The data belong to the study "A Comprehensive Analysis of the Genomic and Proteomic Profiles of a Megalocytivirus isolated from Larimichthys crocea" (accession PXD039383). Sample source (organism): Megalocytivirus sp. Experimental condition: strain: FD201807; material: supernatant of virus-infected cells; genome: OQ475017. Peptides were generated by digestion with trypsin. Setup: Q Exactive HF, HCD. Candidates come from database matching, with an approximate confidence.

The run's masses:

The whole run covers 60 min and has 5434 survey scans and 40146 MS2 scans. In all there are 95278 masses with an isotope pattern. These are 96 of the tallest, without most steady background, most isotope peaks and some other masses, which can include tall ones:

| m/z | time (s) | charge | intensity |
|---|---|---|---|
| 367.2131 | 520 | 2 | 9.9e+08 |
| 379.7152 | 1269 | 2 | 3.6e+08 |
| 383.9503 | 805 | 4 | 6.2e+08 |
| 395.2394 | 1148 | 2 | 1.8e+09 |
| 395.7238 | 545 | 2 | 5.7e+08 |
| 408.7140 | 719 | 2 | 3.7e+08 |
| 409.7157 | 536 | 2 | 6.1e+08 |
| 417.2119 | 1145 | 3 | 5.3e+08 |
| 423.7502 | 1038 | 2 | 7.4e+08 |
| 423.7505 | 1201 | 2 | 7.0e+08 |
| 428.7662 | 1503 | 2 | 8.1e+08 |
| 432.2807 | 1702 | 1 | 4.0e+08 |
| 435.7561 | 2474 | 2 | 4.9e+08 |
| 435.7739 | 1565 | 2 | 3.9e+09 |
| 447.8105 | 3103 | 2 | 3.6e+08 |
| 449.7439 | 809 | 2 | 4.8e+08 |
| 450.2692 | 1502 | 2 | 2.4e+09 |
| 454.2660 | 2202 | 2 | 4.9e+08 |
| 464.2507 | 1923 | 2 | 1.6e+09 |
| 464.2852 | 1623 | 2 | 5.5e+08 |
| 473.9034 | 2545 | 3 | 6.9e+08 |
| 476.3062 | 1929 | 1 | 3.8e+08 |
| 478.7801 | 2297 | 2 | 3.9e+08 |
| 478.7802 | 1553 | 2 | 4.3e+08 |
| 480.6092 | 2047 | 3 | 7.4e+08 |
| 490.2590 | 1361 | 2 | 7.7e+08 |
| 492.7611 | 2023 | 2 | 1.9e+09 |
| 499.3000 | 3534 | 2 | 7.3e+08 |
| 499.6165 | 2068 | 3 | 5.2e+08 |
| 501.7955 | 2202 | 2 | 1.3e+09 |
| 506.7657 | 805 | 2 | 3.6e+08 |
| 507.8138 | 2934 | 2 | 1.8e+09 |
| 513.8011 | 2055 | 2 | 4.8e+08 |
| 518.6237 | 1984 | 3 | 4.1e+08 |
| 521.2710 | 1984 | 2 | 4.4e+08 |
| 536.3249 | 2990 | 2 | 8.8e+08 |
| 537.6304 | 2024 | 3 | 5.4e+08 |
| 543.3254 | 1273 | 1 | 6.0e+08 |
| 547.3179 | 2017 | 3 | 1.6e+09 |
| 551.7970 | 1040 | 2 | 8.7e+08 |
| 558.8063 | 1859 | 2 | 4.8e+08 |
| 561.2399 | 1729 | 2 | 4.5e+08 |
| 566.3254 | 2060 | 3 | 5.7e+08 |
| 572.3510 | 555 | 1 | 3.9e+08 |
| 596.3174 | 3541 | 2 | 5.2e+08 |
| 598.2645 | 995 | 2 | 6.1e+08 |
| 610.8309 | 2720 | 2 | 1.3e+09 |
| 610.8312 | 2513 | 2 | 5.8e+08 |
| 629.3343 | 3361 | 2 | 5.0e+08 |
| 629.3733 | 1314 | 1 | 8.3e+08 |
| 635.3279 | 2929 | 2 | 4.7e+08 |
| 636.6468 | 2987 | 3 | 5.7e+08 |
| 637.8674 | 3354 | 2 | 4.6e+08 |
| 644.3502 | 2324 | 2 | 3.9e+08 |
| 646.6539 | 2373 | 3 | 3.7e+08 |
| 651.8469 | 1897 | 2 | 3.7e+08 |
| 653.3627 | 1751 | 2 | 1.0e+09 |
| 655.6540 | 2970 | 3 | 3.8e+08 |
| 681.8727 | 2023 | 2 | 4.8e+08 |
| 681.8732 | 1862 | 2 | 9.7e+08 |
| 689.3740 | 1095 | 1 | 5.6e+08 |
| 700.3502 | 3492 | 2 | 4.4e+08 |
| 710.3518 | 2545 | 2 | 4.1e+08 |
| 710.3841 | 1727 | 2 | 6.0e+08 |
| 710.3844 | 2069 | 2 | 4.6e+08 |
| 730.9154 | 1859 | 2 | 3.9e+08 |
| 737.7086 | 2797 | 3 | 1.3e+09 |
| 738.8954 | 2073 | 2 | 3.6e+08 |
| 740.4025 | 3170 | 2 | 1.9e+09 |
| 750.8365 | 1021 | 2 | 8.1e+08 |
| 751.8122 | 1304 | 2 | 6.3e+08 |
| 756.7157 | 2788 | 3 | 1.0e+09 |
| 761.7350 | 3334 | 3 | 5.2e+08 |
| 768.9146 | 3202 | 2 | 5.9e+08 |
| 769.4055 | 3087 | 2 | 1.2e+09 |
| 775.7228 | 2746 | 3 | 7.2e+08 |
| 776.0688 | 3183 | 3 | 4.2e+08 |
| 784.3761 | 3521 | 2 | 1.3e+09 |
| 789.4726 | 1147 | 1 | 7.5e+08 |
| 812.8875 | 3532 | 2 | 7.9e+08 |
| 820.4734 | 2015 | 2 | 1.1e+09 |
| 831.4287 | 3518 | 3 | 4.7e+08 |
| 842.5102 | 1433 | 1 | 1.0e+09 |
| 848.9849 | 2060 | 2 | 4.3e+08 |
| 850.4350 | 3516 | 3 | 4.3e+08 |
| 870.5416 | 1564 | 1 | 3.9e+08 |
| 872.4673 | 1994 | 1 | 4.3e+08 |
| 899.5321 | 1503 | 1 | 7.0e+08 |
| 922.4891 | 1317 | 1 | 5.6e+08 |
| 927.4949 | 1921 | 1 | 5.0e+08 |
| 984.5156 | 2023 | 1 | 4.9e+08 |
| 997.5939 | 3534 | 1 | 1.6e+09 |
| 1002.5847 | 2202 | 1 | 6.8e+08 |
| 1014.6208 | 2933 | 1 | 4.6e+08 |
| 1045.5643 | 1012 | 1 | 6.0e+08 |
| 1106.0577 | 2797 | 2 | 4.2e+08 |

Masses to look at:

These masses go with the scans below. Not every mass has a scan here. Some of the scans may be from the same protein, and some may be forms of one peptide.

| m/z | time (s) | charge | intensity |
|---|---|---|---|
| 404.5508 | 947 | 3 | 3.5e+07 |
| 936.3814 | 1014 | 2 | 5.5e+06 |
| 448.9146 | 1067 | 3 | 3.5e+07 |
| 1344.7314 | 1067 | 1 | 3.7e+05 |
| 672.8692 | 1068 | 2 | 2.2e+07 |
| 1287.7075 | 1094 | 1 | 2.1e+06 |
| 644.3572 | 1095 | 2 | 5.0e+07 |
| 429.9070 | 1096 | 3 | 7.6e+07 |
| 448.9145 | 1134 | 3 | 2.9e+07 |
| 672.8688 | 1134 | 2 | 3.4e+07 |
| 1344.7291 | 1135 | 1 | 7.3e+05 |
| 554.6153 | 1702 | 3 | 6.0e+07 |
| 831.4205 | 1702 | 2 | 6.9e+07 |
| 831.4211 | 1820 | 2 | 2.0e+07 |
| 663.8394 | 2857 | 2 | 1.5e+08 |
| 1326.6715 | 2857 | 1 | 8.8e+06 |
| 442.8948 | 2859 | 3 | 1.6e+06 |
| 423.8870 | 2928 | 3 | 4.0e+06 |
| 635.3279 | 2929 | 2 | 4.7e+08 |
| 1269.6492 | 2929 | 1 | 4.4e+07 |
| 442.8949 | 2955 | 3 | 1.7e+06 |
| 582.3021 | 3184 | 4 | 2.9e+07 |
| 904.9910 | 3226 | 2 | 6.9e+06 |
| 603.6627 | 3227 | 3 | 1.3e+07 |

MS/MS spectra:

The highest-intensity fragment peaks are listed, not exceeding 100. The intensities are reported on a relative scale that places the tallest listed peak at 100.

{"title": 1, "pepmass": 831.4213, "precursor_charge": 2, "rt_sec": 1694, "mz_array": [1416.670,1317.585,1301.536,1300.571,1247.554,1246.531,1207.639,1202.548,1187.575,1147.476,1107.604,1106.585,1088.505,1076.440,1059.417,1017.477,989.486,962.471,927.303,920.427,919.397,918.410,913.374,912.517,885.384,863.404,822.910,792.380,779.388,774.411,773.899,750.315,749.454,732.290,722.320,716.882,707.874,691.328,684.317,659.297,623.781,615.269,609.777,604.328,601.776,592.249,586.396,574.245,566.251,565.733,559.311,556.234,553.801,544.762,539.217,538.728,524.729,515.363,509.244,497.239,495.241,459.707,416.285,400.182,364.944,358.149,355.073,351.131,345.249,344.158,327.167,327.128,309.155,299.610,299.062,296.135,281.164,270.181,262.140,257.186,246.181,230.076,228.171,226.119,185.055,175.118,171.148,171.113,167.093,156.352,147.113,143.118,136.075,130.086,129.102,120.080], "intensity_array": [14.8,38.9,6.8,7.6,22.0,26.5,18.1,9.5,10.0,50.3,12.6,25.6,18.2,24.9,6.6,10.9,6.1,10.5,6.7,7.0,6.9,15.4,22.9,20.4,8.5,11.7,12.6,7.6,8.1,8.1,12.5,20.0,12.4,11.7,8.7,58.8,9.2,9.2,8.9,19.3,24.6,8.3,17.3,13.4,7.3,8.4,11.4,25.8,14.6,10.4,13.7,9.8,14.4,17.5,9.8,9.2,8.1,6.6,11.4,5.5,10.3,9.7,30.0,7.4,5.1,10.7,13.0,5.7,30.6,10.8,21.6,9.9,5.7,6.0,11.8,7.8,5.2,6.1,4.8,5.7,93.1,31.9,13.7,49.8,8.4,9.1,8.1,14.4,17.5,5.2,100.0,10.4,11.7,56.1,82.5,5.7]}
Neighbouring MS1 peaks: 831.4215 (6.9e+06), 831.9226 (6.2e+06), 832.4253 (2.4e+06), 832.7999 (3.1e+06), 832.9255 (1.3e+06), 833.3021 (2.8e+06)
First choice: DNPQTH(+57.02)YYAVAVVK, probability 0.90
Peak annotations:
- 129.102: y1-H2O
- 130.086: y1-NH3
- 136.075: imm(Y)
- 143.118: AV-CO internal
- 147.113: y1
- 171.113: AV internal
- 226.119: PQ internal
- 228.171: y2-H2O
- 230.076: b2
- 246.181: y2
- 270.181: VAV internal
- 296.135: TH(+57.02) internal
- 309.155: PQT-H2O internal
- 327.128: b3
- 327.167: PQT internal
- 345.249: y3
- 358.149: H(+57.02)Y internal
- 416.285: y4
- 497.239: YYAV internal
- 515.363: y5
- 538.728: b8 2+
- 539.217: b5-NH3
- 553.801: y9 2+
- 556.234: b5
- 565.733: b9-NH3 2+
- 574.245: b9 2+
- 586.396: y6
- 592.249: H(+57.02)YYA internal
- 604.328: y10 2+
- 615.269: b10-NH3 2+
- 623.781: b10 2+
- 659.297: b11 2+
- 707.874: y12-H2O 2+
- 716.882: y12 2+
- 722.320: a6
- 749.454: y7
- 750.315: b6
- 773.899: y13 2+
- 822.910: precursor-NH3 2+
- 885.384: a7
- 912.517: y8
- 913.374: b7
- 1059.417: b8-NH3
- 1076.440: b8
- 1106.585: y9
- 1147.476: b9
- 1207.639: y10
- 1246.531: b10
- 1300.571: b11-NH3
- 1317.585: b11
- 1416.670: b12

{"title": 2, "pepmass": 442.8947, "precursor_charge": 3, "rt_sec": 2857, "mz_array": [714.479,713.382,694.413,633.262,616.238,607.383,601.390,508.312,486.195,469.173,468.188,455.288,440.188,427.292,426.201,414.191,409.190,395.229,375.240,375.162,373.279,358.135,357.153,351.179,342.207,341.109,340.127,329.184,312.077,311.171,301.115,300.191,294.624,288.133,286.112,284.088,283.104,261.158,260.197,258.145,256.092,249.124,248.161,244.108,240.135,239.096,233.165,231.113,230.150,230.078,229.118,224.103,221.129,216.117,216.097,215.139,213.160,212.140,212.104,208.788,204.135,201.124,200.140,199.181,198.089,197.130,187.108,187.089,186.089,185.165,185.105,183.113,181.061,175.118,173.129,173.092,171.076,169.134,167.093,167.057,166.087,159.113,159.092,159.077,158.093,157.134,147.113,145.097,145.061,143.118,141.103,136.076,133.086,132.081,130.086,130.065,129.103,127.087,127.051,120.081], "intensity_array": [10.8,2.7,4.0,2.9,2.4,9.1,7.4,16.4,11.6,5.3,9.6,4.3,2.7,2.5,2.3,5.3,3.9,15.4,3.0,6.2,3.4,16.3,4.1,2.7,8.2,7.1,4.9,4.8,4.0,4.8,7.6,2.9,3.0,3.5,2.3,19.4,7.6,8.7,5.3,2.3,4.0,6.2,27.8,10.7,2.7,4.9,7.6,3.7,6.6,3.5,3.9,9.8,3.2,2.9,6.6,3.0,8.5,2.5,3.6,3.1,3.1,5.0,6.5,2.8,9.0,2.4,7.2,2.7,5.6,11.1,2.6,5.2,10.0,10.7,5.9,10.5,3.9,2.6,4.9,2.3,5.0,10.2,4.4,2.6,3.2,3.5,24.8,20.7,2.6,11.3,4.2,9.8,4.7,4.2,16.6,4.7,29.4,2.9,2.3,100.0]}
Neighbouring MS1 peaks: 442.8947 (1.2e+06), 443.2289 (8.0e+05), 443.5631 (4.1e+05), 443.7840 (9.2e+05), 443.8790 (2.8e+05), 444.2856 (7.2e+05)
First choice: (+57.02)-QDGQFSVLFTK, probability 0.50; or QD(+57.02)GQFSVLFTK, probability 0.35; or other, probability 0.15
The fragments leave the site open.
Peak annotations under the best match:
- 120.081: imm(F)
- 129.103: y1-H2O
- 130.086: y1-NH3
- 147.113: y1
- 158.093: a1
- 159.113: SV-CO internal
- 185.165: VL-CO internal
- 186.089: b1
- 187.108: SV internal
- 213.160: VL internal
- 221.129: FT-CO internal
- 230.150: y2-H2O
- 231.113: FT-H2O internal
- 233.165: LF-CO internal
- 248.161: y2
- 249.124: FT internal
- 261.158: LF internal
- 283.104: b2-H2O
- 284.088: b2-NH3
- 300.191: SVL internal
- 301.115: b2
- 340.127: b3-H2O
- 341.109: b3-NH3
- 358.135: b3
- 395.229: y3
- 468.188: b4-H2O
- 469.173: b4-NH3
- 486.195: b4
- 508.312: y4
- 607.383: y5
- 616.238: b5-NH3
- 633.262: b5
- 694.413: y6

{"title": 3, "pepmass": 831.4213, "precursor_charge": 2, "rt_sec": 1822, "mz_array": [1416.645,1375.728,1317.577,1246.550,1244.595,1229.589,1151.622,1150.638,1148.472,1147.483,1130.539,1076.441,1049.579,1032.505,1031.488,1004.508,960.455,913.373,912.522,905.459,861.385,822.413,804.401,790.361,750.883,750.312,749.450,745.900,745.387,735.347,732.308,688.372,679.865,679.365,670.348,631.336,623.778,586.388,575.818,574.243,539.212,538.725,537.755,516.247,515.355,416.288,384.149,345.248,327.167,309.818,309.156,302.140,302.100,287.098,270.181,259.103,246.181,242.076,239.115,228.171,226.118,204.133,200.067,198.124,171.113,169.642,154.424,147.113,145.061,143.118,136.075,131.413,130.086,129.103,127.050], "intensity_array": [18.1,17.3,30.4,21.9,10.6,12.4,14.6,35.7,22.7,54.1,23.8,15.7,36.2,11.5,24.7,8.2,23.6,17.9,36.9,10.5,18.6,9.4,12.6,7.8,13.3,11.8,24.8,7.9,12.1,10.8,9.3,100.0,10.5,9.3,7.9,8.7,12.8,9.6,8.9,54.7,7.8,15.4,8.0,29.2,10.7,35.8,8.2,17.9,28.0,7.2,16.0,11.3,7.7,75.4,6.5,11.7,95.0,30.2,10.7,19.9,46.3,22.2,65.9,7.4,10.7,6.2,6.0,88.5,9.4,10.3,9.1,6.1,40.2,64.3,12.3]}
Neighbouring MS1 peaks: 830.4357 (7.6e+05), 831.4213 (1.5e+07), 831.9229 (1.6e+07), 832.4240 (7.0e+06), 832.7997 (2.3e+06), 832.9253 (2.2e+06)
Same precursor as scan 1, but 2 min later. A modification may sit on another residue here, which would move the fragments between the two sites. Recurring here: scan 1's y1, y2, y3, y4, y5, y6, y7 and y8.
First choice: D(+57.02)NPQTHYYAVAVVK, probability 0.75; or (+57.02)-DNPQTHYYAVAVVK, probability 0.15
The fragments leave the site open.
Peak annotations under the best match:
- 129.103: y1-H2O
- 130.086: y1-NH3
- 136.075: imm(Y)
- 143.118: AV-CO internal
- 145.061: a1
- 147.113: y1
- 171.113: AV internal
- 198.124: PQ-CO internal
- 226.118: PQ internal
- 228.171: y2-H2O
- 239.115: TH internal
- 246.181: y2
- 259.103: a2
- 270.181: VAV internal
- 287.098: b2
- 309.156: PQT-H2O internal
- 327.167: PQT internal
- 345.248: y3
- 384.149: b3
- 416.288: y4
- 515.355: y5
- 538.725: b8 2+
- 574.243: b9 2+
- 575.818: y10 2+
- 586.388: y6
- 623.778: b10 2+
- 631.336: y11-NH3 2+
- 679.365: y12-H2O 2+
- 679.865: y12-NH3 2+
- 688.372: y12 2+
- 732.308: b6-H2O
- 745.387: y13 2+
- 749.450: y7
- 750.312: b6
- 822.413: precursor-H2O 2+
- 912.522: y8
- 913.373: b7
- 1049.579: y9
- 1076.441: b8
- 1147.483: b9
- 1150.638: y10
- 1246.550: b10
- 1317.577: b11
- 1375.728: y12
- 1416.645: b12

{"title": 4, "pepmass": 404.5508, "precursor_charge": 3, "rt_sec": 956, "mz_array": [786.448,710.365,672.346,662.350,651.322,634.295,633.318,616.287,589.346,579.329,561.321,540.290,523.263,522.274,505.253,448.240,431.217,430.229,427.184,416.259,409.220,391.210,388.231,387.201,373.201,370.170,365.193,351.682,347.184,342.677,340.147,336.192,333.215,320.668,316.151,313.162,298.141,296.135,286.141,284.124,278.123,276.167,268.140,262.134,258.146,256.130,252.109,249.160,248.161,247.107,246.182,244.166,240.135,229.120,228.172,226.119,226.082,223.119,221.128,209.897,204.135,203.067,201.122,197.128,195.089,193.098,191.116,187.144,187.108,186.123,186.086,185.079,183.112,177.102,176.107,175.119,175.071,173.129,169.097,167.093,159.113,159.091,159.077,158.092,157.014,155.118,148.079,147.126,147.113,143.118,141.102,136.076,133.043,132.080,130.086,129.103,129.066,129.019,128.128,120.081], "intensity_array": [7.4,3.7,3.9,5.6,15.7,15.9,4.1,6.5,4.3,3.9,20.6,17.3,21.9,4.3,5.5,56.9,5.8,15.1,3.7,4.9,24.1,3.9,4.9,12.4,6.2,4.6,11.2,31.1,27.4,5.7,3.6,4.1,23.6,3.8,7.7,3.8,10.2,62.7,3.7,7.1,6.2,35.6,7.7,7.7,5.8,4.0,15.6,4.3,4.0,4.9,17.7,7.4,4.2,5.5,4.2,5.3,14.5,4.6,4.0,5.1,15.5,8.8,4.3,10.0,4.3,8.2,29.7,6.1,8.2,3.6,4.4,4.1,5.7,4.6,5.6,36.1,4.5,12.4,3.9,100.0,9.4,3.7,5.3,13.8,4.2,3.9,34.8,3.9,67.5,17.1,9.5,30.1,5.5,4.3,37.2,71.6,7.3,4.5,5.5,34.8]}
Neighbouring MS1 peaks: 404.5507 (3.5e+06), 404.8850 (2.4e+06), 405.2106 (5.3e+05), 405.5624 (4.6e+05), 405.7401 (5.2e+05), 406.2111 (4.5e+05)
First choice: H(+57.02)TLNQIDSVK, probability 0.55; or (+57.02)-HTLNQIDSVK, probability 0.35
The fragments leave the site open.
Peak annotations under the best match:
- 129.103: y1-H2O
- 130.086: y1-NH3
- 147.113: y1
- 159.113: SV-CO internal
- 167.093: a1
- 169.097: SV-H2O internal
- 175.071: DS-CO internal
- 187.108: SV internal
- 201.122: ID-CO internal
- 203.067: DS internal
- 228.172: y2-H2O
- 229.120: ID internal
- 246.182: y2
- 262.134: b4 2+
- 268.140: a2
- 278.123: b2-H2O
- 296.135: b2
- 298.141: IDS-H2O internal
- 316.151: IDS internal
- 333.215: y3
- 336.192: y6-H2O 2+
- 391.210: b3-H2O
- 409.220: b3
- 430.229: y4-H2O
- 431.217: y4-NH3
- 448.240: y4
- 505.253: b4-H2O
- 523.263: b4
- 561.321: y5
- 633.318: b5-H2O
- 634.295: b5-NH3
- 651.322: b5

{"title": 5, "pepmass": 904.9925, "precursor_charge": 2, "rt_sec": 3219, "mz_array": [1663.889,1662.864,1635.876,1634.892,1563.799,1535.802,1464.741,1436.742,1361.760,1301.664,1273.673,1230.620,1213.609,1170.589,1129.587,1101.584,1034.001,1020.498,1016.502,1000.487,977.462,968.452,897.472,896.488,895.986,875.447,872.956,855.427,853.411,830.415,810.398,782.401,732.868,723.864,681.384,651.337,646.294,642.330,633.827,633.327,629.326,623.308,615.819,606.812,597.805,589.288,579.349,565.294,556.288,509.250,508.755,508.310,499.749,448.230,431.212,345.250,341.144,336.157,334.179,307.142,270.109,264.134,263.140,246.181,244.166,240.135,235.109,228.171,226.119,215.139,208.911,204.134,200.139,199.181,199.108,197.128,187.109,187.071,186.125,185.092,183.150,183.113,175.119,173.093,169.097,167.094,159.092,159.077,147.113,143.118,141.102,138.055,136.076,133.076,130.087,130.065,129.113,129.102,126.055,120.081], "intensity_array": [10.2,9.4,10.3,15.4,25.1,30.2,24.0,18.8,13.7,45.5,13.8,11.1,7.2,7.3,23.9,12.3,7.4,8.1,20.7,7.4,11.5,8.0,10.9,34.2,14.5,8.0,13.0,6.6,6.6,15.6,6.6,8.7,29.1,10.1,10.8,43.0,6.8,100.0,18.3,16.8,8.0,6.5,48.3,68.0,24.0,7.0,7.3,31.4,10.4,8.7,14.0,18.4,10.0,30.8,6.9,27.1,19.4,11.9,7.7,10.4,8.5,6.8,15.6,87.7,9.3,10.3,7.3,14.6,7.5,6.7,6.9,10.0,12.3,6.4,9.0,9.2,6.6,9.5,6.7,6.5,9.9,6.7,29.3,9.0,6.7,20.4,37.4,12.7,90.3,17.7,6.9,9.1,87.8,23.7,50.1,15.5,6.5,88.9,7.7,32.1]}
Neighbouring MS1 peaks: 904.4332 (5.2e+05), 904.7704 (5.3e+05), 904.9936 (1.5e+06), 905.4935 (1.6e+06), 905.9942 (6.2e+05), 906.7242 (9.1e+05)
First choice: QYRPPSTWLTAYVVK, probability 0.99
Peak annotations:
- 129.102: y1-H2O
- 129.113: imm(R)
- 130.087: y1-NH3
- 136.076: imm(Y)
- 147.113: y1
- 159.092: imm(W)
- 173.093: TA internal
- 185.092: PS internal
- 197.128: LT-H2O internal
- 215.139: LT internal
- 228.171: y2-H2O
- 235.109: AY internal
- 246.181: y2
- 263.140: YV internal
- 264.134: a2
- 334.179: AYV internal
- 336.157: TAY internal
- 345.250: y3
- 448.230: b3
- 499.749: b8-H2O 2+
- 508.310: y4
- 508.755: b8 2+
- 556.288: b9-H2O 2+
- 565.294: b9 2+
- 579.349: y5
- 606.812: b10-H2O 2+
- 615.819: b10 2+
- 642.330: b5
- 651.337: b11 2+
- 681.384: y12 2+
- 723.864: b12-H2O 2+
- 732.868: b12 2+
- 782.401: b13 2+
- 830.415: b7
- 895.986: precursor-H2O 2+
- 896.488: precursor-NH3 2+
- 1016.502: b8
- 1101.584: a9
- 1129.587: b9
- 1213.609: b10-NH3
- 1230.620: b10
- 1273.673: a11
- 1301.664: b11
- 1361.760: y12
- 1436.742: a12
- 1464.741: b12
- 1535.802: a13
- 1563.799: b13
- 1662.864: b14
- 1663.889: y14-NH3

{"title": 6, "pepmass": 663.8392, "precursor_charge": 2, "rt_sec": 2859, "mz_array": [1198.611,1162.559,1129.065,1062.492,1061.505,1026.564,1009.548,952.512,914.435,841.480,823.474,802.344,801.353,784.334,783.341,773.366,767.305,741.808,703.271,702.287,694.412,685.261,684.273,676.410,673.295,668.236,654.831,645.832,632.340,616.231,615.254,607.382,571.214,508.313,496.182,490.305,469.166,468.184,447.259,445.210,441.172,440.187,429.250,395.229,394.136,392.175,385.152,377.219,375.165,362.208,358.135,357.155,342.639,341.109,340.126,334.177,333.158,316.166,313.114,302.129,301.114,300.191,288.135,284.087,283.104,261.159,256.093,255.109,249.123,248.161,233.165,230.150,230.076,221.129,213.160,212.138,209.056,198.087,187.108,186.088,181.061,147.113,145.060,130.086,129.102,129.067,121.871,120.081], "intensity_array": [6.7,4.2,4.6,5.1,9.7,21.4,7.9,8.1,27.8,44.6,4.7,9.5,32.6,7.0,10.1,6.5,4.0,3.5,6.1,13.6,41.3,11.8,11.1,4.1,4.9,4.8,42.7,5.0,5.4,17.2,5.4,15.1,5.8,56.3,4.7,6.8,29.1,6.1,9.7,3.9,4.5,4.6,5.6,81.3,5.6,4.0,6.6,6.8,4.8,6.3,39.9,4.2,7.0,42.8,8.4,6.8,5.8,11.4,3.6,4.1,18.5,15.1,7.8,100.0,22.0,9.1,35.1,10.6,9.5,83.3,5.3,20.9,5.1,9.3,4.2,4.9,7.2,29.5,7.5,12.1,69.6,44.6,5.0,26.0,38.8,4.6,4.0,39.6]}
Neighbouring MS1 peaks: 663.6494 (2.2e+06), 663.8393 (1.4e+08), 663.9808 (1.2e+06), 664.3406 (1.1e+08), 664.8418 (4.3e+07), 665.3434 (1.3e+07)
First choice: QD(+57.02)GQFSVLFTK, probability 0.90
Peak annotations:
- 120.081: imm(F)
- 129.102: y1-H2O
- 130.086: y1-NH3
- 147.113: y1
- 186.088: GQ internal
- 187.108: SV internal
- 213.160: VL internal
- 221.129: FT-CO internal
- 230.076: D(+57.02)G internal
- 230.150: y2-H2O
- 233.165: LF-CO internal
- 248.161: y2
- 249.123: FT internal
- 261.159: LF internal
- 283.104: b2-H2O
- 284.087: b2-NH3
- 300.191: SVL internal
- 301.114: b2
- 316.166: FSV-H2O internal
- 333.158: GQF internal
- 334.177: FSV internal
- 340.126: b3-H2O
- 341.109: b3-NH3
- 358.135: b3
- 362.208: LFT internal
- 377.219: y3-H2O
- 395.229: y3
- 447.259: FSVL internal
- 468.184: b4-H2O
- 469.166: b4-NH3
- 490.305: y4-H2O
- 508.313: y4
- 607.382: y5
- 615.254: b5-H2O
- 616.231: b5-NH3
- 654.831: precursor-H2O 2+
- 676.410: y6-H2O
- 694.412: y6
- 702.287: b6-H2O
- 703.271: b6-NH3
- 801.353: b7-H2O
- 802.344: b7-NH3
- 823.474: y7-H2O
- 841.480: y7
- 914.435: b8-H2O
- 952.512: y8-NH3
- 1026.564: y9
- 1061.505: b9-H2O
- 1062.492: b9-NH3
- 1162.559: b10-H2O
- 1198.611: y10

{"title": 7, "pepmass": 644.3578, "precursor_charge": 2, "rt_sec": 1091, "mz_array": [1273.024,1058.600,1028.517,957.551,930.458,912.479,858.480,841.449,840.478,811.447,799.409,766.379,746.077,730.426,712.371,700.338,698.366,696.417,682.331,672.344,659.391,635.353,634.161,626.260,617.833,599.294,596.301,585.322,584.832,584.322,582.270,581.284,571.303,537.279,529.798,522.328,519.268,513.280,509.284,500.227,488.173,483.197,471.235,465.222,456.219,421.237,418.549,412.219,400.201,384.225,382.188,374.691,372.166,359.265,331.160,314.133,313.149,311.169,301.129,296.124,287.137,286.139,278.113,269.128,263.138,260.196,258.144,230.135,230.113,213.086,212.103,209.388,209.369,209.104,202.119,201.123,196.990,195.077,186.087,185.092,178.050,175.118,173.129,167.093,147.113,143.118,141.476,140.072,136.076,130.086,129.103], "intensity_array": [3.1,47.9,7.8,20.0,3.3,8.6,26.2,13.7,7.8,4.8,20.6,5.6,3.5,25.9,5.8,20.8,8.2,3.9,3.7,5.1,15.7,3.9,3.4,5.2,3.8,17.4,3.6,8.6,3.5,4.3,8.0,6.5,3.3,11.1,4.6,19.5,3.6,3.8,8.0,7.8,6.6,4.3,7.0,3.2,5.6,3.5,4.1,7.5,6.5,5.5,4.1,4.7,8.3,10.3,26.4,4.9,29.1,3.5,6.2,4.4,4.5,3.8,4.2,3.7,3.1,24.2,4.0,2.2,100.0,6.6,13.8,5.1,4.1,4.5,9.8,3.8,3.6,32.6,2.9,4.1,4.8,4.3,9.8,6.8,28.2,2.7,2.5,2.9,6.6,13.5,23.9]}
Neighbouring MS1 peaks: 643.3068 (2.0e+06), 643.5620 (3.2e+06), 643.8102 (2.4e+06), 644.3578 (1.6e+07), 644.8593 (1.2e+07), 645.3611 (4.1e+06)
First choice: TQTVQAHYVLK, probability 0.99
Peak annotations:
- 129.103: y1-H2O
- 130.086: y1-NH3
- 136.076: imm(Y)
- 147.113: y1
- 173.129: TV-CO internal
- 201.123: TV internal
- 202.119: a2
- 209.104: AH internal
- 212.103: b2-H2O
- 213.086: b2-NH3
- 230.113: b2
- 260.196: y2
- 263.138: YV internal
- 301.129: HY internal
- 313.149: b3-H2O
- 314.133: b3-NH3
- 331.160: b3
- 359.265: y3
- 372.166: AHY internal
- 374.691: b7-H2O 2+
- 400.201: HYV internal
- 412.219: b4-H2O
- 421.237: y7-NH3 2+
- 456.219: b8-H2O 2+
- 465.222: b8 2+
- 471.235: AHYV internal
- 500.227: QAHY internal
- 513.280: HYVL internal
- 522.328: y4
- 529.798: y9 2+
- 571.303: b10 2+
- 584.832: y10-H2O 2+
- 585.322: y10-NH3 2+
- 635.353: precursor-H2O 2+
- 659.391: y5
- 730.426: y6
- 766.379: b7
- 841.449: y7-NH3
- 858.480: y7
- 957.551: y8
- 1028.517: b9
- 1058.600: y9

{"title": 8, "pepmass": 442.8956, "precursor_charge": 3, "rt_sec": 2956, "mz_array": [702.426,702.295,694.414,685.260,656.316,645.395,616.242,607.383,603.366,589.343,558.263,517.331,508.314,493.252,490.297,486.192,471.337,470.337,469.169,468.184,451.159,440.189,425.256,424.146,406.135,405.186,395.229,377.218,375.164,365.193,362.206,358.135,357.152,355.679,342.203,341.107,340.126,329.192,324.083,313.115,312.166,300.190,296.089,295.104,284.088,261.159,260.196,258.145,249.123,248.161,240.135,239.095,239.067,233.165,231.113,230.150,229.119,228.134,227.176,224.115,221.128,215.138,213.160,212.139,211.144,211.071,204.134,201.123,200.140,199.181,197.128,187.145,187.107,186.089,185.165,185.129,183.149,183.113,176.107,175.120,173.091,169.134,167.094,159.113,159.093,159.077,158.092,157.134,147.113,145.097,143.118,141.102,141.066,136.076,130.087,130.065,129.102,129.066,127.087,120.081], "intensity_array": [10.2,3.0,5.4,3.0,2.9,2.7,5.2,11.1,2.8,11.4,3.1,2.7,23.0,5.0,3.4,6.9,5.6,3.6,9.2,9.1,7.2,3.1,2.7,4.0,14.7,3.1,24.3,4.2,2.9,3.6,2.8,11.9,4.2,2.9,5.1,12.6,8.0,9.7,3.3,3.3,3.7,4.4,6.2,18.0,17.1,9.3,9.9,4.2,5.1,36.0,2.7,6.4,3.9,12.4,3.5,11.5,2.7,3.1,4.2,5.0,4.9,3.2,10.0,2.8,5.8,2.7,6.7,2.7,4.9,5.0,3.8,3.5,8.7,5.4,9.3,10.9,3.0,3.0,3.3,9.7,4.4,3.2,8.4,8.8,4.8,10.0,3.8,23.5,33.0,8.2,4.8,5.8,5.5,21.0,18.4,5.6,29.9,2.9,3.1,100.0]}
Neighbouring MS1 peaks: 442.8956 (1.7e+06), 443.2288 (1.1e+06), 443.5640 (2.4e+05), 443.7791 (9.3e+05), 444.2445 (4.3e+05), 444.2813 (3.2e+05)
The same neutral mass as scan 6, in a different charge state, but 2 min later. Shared peaks include scan 6's b3, y1, y2, y3, y4, y5 and y6.
First choice: QD(+57.02)GQFSVLFTK, probability 0.65; or (+57.02)-QDGQFSVLFTK, probability 0.20; or other, probability 0.15
The fragments leave the site open.
Peak annotations under the best match:
- 120.081: imm(F)
- 129.102: y1-H2O
- 130.087: y1-NH3
- 147.113: y1
- 158.092: GQ-CO internal
- 159.113: SV-CO internal
- 185.165: VL-CO internal
- 186.089: GQ internal
- 187.107: SV internal
- 213.160: VL internal
- 221.128: FT-CO internal
- 230.150: y2-H2O
- 231.113: FT-H2O internal
- 233.165: LF-CO internal
- 248.161: y2
- 249.123: FT internal
- 261.159: LF internal
- 284.088: b2-NH3
- 300.190: SVL internal
- 340.126: b3-H2O
- 341.107: b3-NH3
- 358.135: b3
- 362.206: LFT internal
- 377.218: y3-H2O
- 395.229: y3
- 468.184: b4-H2O
- 469.169: b4-NH3
- 486.192: b4
- 508.314: y4
- 607.383: y5
- 616.242: b5-NH3
- 694.414: y6

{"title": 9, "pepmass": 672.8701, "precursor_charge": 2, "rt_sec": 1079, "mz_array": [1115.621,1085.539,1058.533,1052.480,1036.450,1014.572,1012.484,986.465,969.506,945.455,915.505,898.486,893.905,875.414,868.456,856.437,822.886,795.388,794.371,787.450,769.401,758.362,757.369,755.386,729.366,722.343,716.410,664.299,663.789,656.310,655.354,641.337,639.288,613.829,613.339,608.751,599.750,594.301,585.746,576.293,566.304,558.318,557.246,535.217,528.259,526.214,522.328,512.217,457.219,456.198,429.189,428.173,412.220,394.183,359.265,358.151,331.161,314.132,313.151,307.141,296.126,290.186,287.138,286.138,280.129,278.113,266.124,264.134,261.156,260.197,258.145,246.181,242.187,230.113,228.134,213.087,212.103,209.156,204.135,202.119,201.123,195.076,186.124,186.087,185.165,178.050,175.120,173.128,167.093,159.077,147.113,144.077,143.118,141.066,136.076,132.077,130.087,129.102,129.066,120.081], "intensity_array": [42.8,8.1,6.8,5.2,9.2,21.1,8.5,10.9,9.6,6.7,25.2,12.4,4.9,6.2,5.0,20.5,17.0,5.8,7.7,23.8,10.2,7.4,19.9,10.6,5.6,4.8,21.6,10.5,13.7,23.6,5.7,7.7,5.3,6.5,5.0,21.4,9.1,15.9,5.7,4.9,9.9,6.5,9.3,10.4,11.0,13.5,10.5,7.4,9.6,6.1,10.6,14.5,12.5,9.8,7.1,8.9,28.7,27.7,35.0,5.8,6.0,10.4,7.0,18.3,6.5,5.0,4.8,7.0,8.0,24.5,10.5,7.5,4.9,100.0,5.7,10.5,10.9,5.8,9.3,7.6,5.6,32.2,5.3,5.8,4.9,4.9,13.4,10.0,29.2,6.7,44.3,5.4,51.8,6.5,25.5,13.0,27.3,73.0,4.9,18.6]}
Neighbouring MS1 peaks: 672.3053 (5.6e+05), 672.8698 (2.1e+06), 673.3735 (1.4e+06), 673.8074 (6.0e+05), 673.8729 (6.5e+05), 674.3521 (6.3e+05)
Against scan 7, the neutral mass is about 57.02 Da heavier. Recurring here: that scan's b2, b3, y1, y2, y3 and y4. Moved by the same mass: that scan's b9 to 1085.539, y5 to 716.410, y6 to 787.450, y7 to 915.505, y8 to 1014.572.
First choice: TQTVQAH(+57.02)YVLK, probability 0.90
Peak annotations:
- 129.102: y1-H2O
- 130.087: y1-NH3
- 136.076: imm(Y)
- 147.113: y1
- 173.128: TV-CO internal
- 201.123: TV internal
- 202.119: a2
- 212.103: b2-H2O
- 213.087: b2-NH3
- 228.134: VQ internal
- 230.113: b2
- 242.187: y2-H2O
- 260.197: y2
- 266.124: AH(+57.02) internal
- 313.151: b3-H2O
- 314.132: b3-NH3
- 331.161: b3
- 358.151: H(+57.02)Y internal
- 359.265: y3
- 394.183: QAH(+57.02) internal
- 412.220: b4-H2O
- 429.189: AH(+57.02)Y internal
- 457.219: H(+57.02)YV internal
- 522.328: y4
- 528.259: AH(+57.02)YV internal
- 557.246: QAH(+57.02)Y internal
- 558.318: y9 2+
- 613.339: y10-H2O 2+
- 613.829: y10-NH3 2+
- 716.410: y5
- 787.450: y6
- 898.486: y7-NH3
- 915.505: y7
- 986.465: b8
- 1014.572: y8
- 1085.539: b9
- 1115.621: y9

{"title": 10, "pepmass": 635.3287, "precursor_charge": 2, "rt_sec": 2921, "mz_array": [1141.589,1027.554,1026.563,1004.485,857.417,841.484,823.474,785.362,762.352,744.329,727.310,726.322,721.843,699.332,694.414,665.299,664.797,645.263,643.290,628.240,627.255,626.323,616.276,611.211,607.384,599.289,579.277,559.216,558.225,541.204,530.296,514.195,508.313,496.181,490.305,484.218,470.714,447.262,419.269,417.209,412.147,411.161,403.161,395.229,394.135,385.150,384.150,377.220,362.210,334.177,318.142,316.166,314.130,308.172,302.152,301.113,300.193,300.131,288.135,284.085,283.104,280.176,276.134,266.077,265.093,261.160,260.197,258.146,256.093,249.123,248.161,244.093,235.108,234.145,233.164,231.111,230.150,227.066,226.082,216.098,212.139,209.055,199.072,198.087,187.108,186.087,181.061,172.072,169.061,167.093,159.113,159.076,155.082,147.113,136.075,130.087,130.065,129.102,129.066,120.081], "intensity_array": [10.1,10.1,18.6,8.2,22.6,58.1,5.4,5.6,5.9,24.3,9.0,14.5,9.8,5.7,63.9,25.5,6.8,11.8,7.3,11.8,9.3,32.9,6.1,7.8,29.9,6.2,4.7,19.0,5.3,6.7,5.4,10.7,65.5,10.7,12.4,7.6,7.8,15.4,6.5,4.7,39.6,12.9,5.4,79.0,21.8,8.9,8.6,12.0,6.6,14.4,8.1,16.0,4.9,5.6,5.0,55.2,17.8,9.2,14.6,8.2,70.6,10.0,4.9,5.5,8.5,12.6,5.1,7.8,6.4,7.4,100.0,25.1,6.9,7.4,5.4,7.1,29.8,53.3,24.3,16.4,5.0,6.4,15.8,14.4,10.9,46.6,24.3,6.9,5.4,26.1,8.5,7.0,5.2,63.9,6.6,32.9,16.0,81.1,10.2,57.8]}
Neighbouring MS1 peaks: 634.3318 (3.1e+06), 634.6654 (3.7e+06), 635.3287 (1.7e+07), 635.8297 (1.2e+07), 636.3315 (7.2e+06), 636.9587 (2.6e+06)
Compared with scan 6, the neutral mass is about 57.02 Da lighter. The peaks in common include that scan's y1, y2, y3, y4, y5, y6, y7 and y9. Shifted by that mass: that scan's b2 to 244.093, b3 to 301.113, y10 to 1141.589.
First choice: QDGQFSVLFTK, probability 0.99
Peak annotations:
- 120.081: imm(F)
- 129.102: y1-H2O
- 130.087: y1-NH3
- 147.113: y1
- 159.113: SV-CO internal
- 186.087: GQ internal
- 187.108: SV internal
- 216.098: a2
- 226.082: b2-H2O
- 227.066: b2-NH3
- 230.150: y2-H2O
- 231.111: FT-H2O internal
- 233.164: LF-CO internal
- 235.108: FS internal
- 244.093: b2
- 248.161: y2
- 249.123: FT internal
- 261.160: LF internal
- 276.134: QF internal
- 283.104: b3-H2O
- 284.085: b3-NH3
- 300.193: SVL internal
- 301.113: b3
- 316.166: FSV-H2O internal
- 334.177: FSV internal
- 362.210: LFT internal
- 377.220: y3-H2O
- 395.229: y3
- 411.161: b4-H2O
- 412.147: b4-NH3
- 447.262: FSVL internal
- 490.305: y4-H2O
- 508.313: y4
- 559.216: b5-NH3
- 607.384: y5
- 626.323: precursor-H2O 2+
- 645.263: b6-H2O
- 694.414: y6
- 744.329: b7-H2O
- 823.474: y7-H2O
- 841.484: y7
- 857.417: b8-H2O
- 1004.485: b9-H2O
- 1026.563: y9
- 1141.589: y10

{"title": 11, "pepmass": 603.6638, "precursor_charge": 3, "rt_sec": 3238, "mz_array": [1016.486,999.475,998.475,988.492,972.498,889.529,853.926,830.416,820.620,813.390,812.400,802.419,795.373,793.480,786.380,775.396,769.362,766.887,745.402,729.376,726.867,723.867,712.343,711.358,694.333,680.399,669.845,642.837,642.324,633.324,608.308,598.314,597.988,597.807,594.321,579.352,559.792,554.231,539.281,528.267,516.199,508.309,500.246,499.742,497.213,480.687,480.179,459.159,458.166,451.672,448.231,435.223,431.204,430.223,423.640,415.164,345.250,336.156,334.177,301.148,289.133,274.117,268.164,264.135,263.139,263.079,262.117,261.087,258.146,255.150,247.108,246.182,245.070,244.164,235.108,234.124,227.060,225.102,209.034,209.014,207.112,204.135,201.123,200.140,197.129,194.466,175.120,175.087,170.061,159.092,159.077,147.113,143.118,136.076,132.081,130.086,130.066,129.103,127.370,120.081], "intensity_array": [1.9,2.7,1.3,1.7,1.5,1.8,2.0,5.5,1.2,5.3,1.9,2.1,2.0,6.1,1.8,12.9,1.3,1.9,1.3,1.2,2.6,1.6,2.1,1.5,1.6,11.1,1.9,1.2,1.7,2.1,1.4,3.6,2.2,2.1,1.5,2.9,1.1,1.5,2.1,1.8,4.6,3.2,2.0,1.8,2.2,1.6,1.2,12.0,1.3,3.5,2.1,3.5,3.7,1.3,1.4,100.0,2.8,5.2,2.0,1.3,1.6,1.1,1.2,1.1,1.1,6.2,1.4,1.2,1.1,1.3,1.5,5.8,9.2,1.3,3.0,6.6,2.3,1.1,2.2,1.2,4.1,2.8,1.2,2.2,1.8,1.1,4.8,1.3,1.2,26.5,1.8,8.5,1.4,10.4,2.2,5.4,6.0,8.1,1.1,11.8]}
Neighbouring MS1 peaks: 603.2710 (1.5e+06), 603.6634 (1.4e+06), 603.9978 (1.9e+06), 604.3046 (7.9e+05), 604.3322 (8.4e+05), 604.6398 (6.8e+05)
Same neutral mass as scan 5, at another charge and at about the same time. The peaks in common include that scan's b3, b7, b8, y1, y2, y3, y4 and y5.
First choice: QYRPPSTWLTAYVVK, probability 0.99
Peak annotations:
- 129.103: y1-H2O
- 130.086: y1-NH3
- 136.076: imm(Y)
- 147.113: y1
- 159.092: imm(W)
- 246.182: y2
- 264.135: a2
- 274.117: b2-H2O
- 334.177: AYV internal
- 336.156: TAY internal
- 345.250: y3
- 430.223: b3-H2O
- 431.204: b3-NH3
- 435.223: TAYV internal
- 448.231: b3
- 499.742: b8-H2O 2+
- 500.246: b8-NH3 2+
- 508.309: y4
- 579.352: y5
- 597.988: precursor-NH3 3+
- 680.399: y6
- 711.358: b6-H2O
- 712.343: b6-NH3
- 723.867: b12-H2O 2+
- 729.376: b6
- 793.480: y7
- 802.419: a7
- 812.400: b7-H2O
- 813.390: b7-NH3
- 830.416: b7
- 998.475: b8-H2O
- 999.475: b8-NH3
- 1016.486: b8

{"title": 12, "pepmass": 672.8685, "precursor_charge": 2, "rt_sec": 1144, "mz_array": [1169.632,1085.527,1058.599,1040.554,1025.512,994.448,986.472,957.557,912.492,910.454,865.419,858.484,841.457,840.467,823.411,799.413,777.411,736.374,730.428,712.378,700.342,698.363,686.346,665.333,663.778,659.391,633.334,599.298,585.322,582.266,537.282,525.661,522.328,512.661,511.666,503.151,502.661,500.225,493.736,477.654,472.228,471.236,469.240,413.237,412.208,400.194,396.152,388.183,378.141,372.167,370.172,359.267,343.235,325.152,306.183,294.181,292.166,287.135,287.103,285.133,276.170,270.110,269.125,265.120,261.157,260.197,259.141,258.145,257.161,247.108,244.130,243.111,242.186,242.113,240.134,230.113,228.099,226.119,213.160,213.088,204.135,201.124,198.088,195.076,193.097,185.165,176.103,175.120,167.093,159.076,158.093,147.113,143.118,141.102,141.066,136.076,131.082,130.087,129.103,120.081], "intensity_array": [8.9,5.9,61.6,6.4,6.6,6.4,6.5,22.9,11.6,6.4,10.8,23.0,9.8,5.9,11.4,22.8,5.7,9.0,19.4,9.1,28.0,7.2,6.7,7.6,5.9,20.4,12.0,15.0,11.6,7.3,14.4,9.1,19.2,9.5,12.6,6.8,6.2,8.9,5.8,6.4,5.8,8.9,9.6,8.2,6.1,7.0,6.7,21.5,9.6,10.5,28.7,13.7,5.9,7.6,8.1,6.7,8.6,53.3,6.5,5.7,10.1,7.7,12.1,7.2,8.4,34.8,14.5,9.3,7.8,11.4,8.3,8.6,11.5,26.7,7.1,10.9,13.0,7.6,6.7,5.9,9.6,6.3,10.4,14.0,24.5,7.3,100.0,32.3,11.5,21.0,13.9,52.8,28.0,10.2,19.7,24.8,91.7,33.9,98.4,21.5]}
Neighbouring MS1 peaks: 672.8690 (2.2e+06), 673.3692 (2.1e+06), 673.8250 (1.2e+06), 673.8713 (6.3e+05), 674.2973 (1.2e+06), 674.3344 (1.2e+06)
Same precursor as scan 9. A modification may sit on another residue here, which would move the fragments between the two sites. The peaks in common include that scan's b8, b9, y1, y2, y3 and y4.
First choice: (+57.02)-TQTVQAHYVLK, probability 0.85; or other, probability 0.15
Peak annotations:
- 129.103: y1-H2O
- 130.087: y1-NH3
- 131.082: a1
- 136.076: imm(Y)
- 147.113: y1
- 159.076: b1
- 185.165: VL-CO internal
- 201.124: TV internal
- 213.160: VL internal
- 230.113: QT internal
- 242.186: y2-H2O
- 259.141: a2
- 260.197: y2
- 269.125: b2-H2O
- 270.110: b2-NH3
- 287.135: b2
- 359.267: y3
- 370.172: b3-H2O
- 372.167: AHY internal
- 388.183: b3
- 412.208: b7 2+
- 469.240: b4-H2O
- 471.236: AHYV internal
- 493.736: b8 2+
- 500.225: QAHY internal
- 522.328: y4
- 585.322: y10-NH3 2+
- 659.391: y5
- 686.346: b6
- 730.428: y6
- 823.411: b7
- 841.457: y7-NH3
- 858.484: y7
- 957.557: y8
- 986.472: b8
- 1058.599: y9
- 1085.527: b9
- 1169.632: y10-NH3

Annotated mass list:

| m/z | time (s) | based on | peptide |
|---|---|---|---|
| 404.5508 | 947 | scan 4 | H(+57.02)TLNQIDSVK (site uncertain) |
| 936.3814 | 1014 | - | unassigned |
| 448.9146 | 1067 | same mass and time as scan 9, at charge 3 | TQTVQAH(+57.02)YVLK |
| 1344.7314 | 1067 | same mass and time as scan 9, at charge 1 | TQTVQAH(+57.02)YVLK |
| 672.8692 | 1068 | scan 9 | TQTVQAH(+57.02)YVLK |
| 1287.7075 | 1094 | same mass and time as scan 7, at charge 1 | TQTVQAHYVLK |
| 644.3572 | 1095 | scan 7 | TQTVQAHYVLK |
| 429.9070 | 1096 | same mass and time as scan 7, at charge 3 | TQTVQAHYVLK |
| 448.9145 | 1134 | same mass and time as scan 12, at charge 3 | (+57.02)-TQTVQAHYVLK |
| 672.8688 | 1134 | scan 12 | (+57.02)-TQTVQAHYVLK |
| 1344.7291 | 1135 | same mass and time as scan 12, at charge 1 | (+57.02)-TQTVQAHYVLK |
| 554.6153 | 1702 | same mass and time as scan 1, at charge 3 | DNPQTH(+57.02)YYAVAVVK |
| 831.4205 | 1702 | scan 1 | DNPQTH(+57.02)YYAVAVVK |
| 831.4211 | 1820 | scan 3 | D(+57.02)NPQTHYYAVAVVK (site uncertain) |
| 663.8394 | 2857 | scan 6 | QD(+57.02)GQFSVLFTK |
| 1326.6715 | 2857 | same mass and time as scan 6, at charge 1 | QD(+57.02)GQFSVLFTK |
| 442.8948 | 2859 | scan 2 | (+57.02)-QDGQFSVLFTK (site uncertain) |
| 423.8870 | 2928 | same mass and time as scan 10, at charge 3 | QDGQFSVLFTK |
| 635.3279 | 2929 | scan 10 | QDGQFSVLFTK |
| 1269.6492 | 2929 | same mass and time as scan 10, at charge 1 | QDGQFSVLFTK |
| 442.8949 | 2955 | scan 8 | QD(+57.02)GQFSVLFTK (site uncertain) |
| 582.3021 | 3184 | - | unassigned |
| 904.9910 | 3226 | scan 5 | QYRPPSTWLTAYVVK |
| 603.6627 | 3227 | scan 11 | QYRPPSTWLTAYVVK |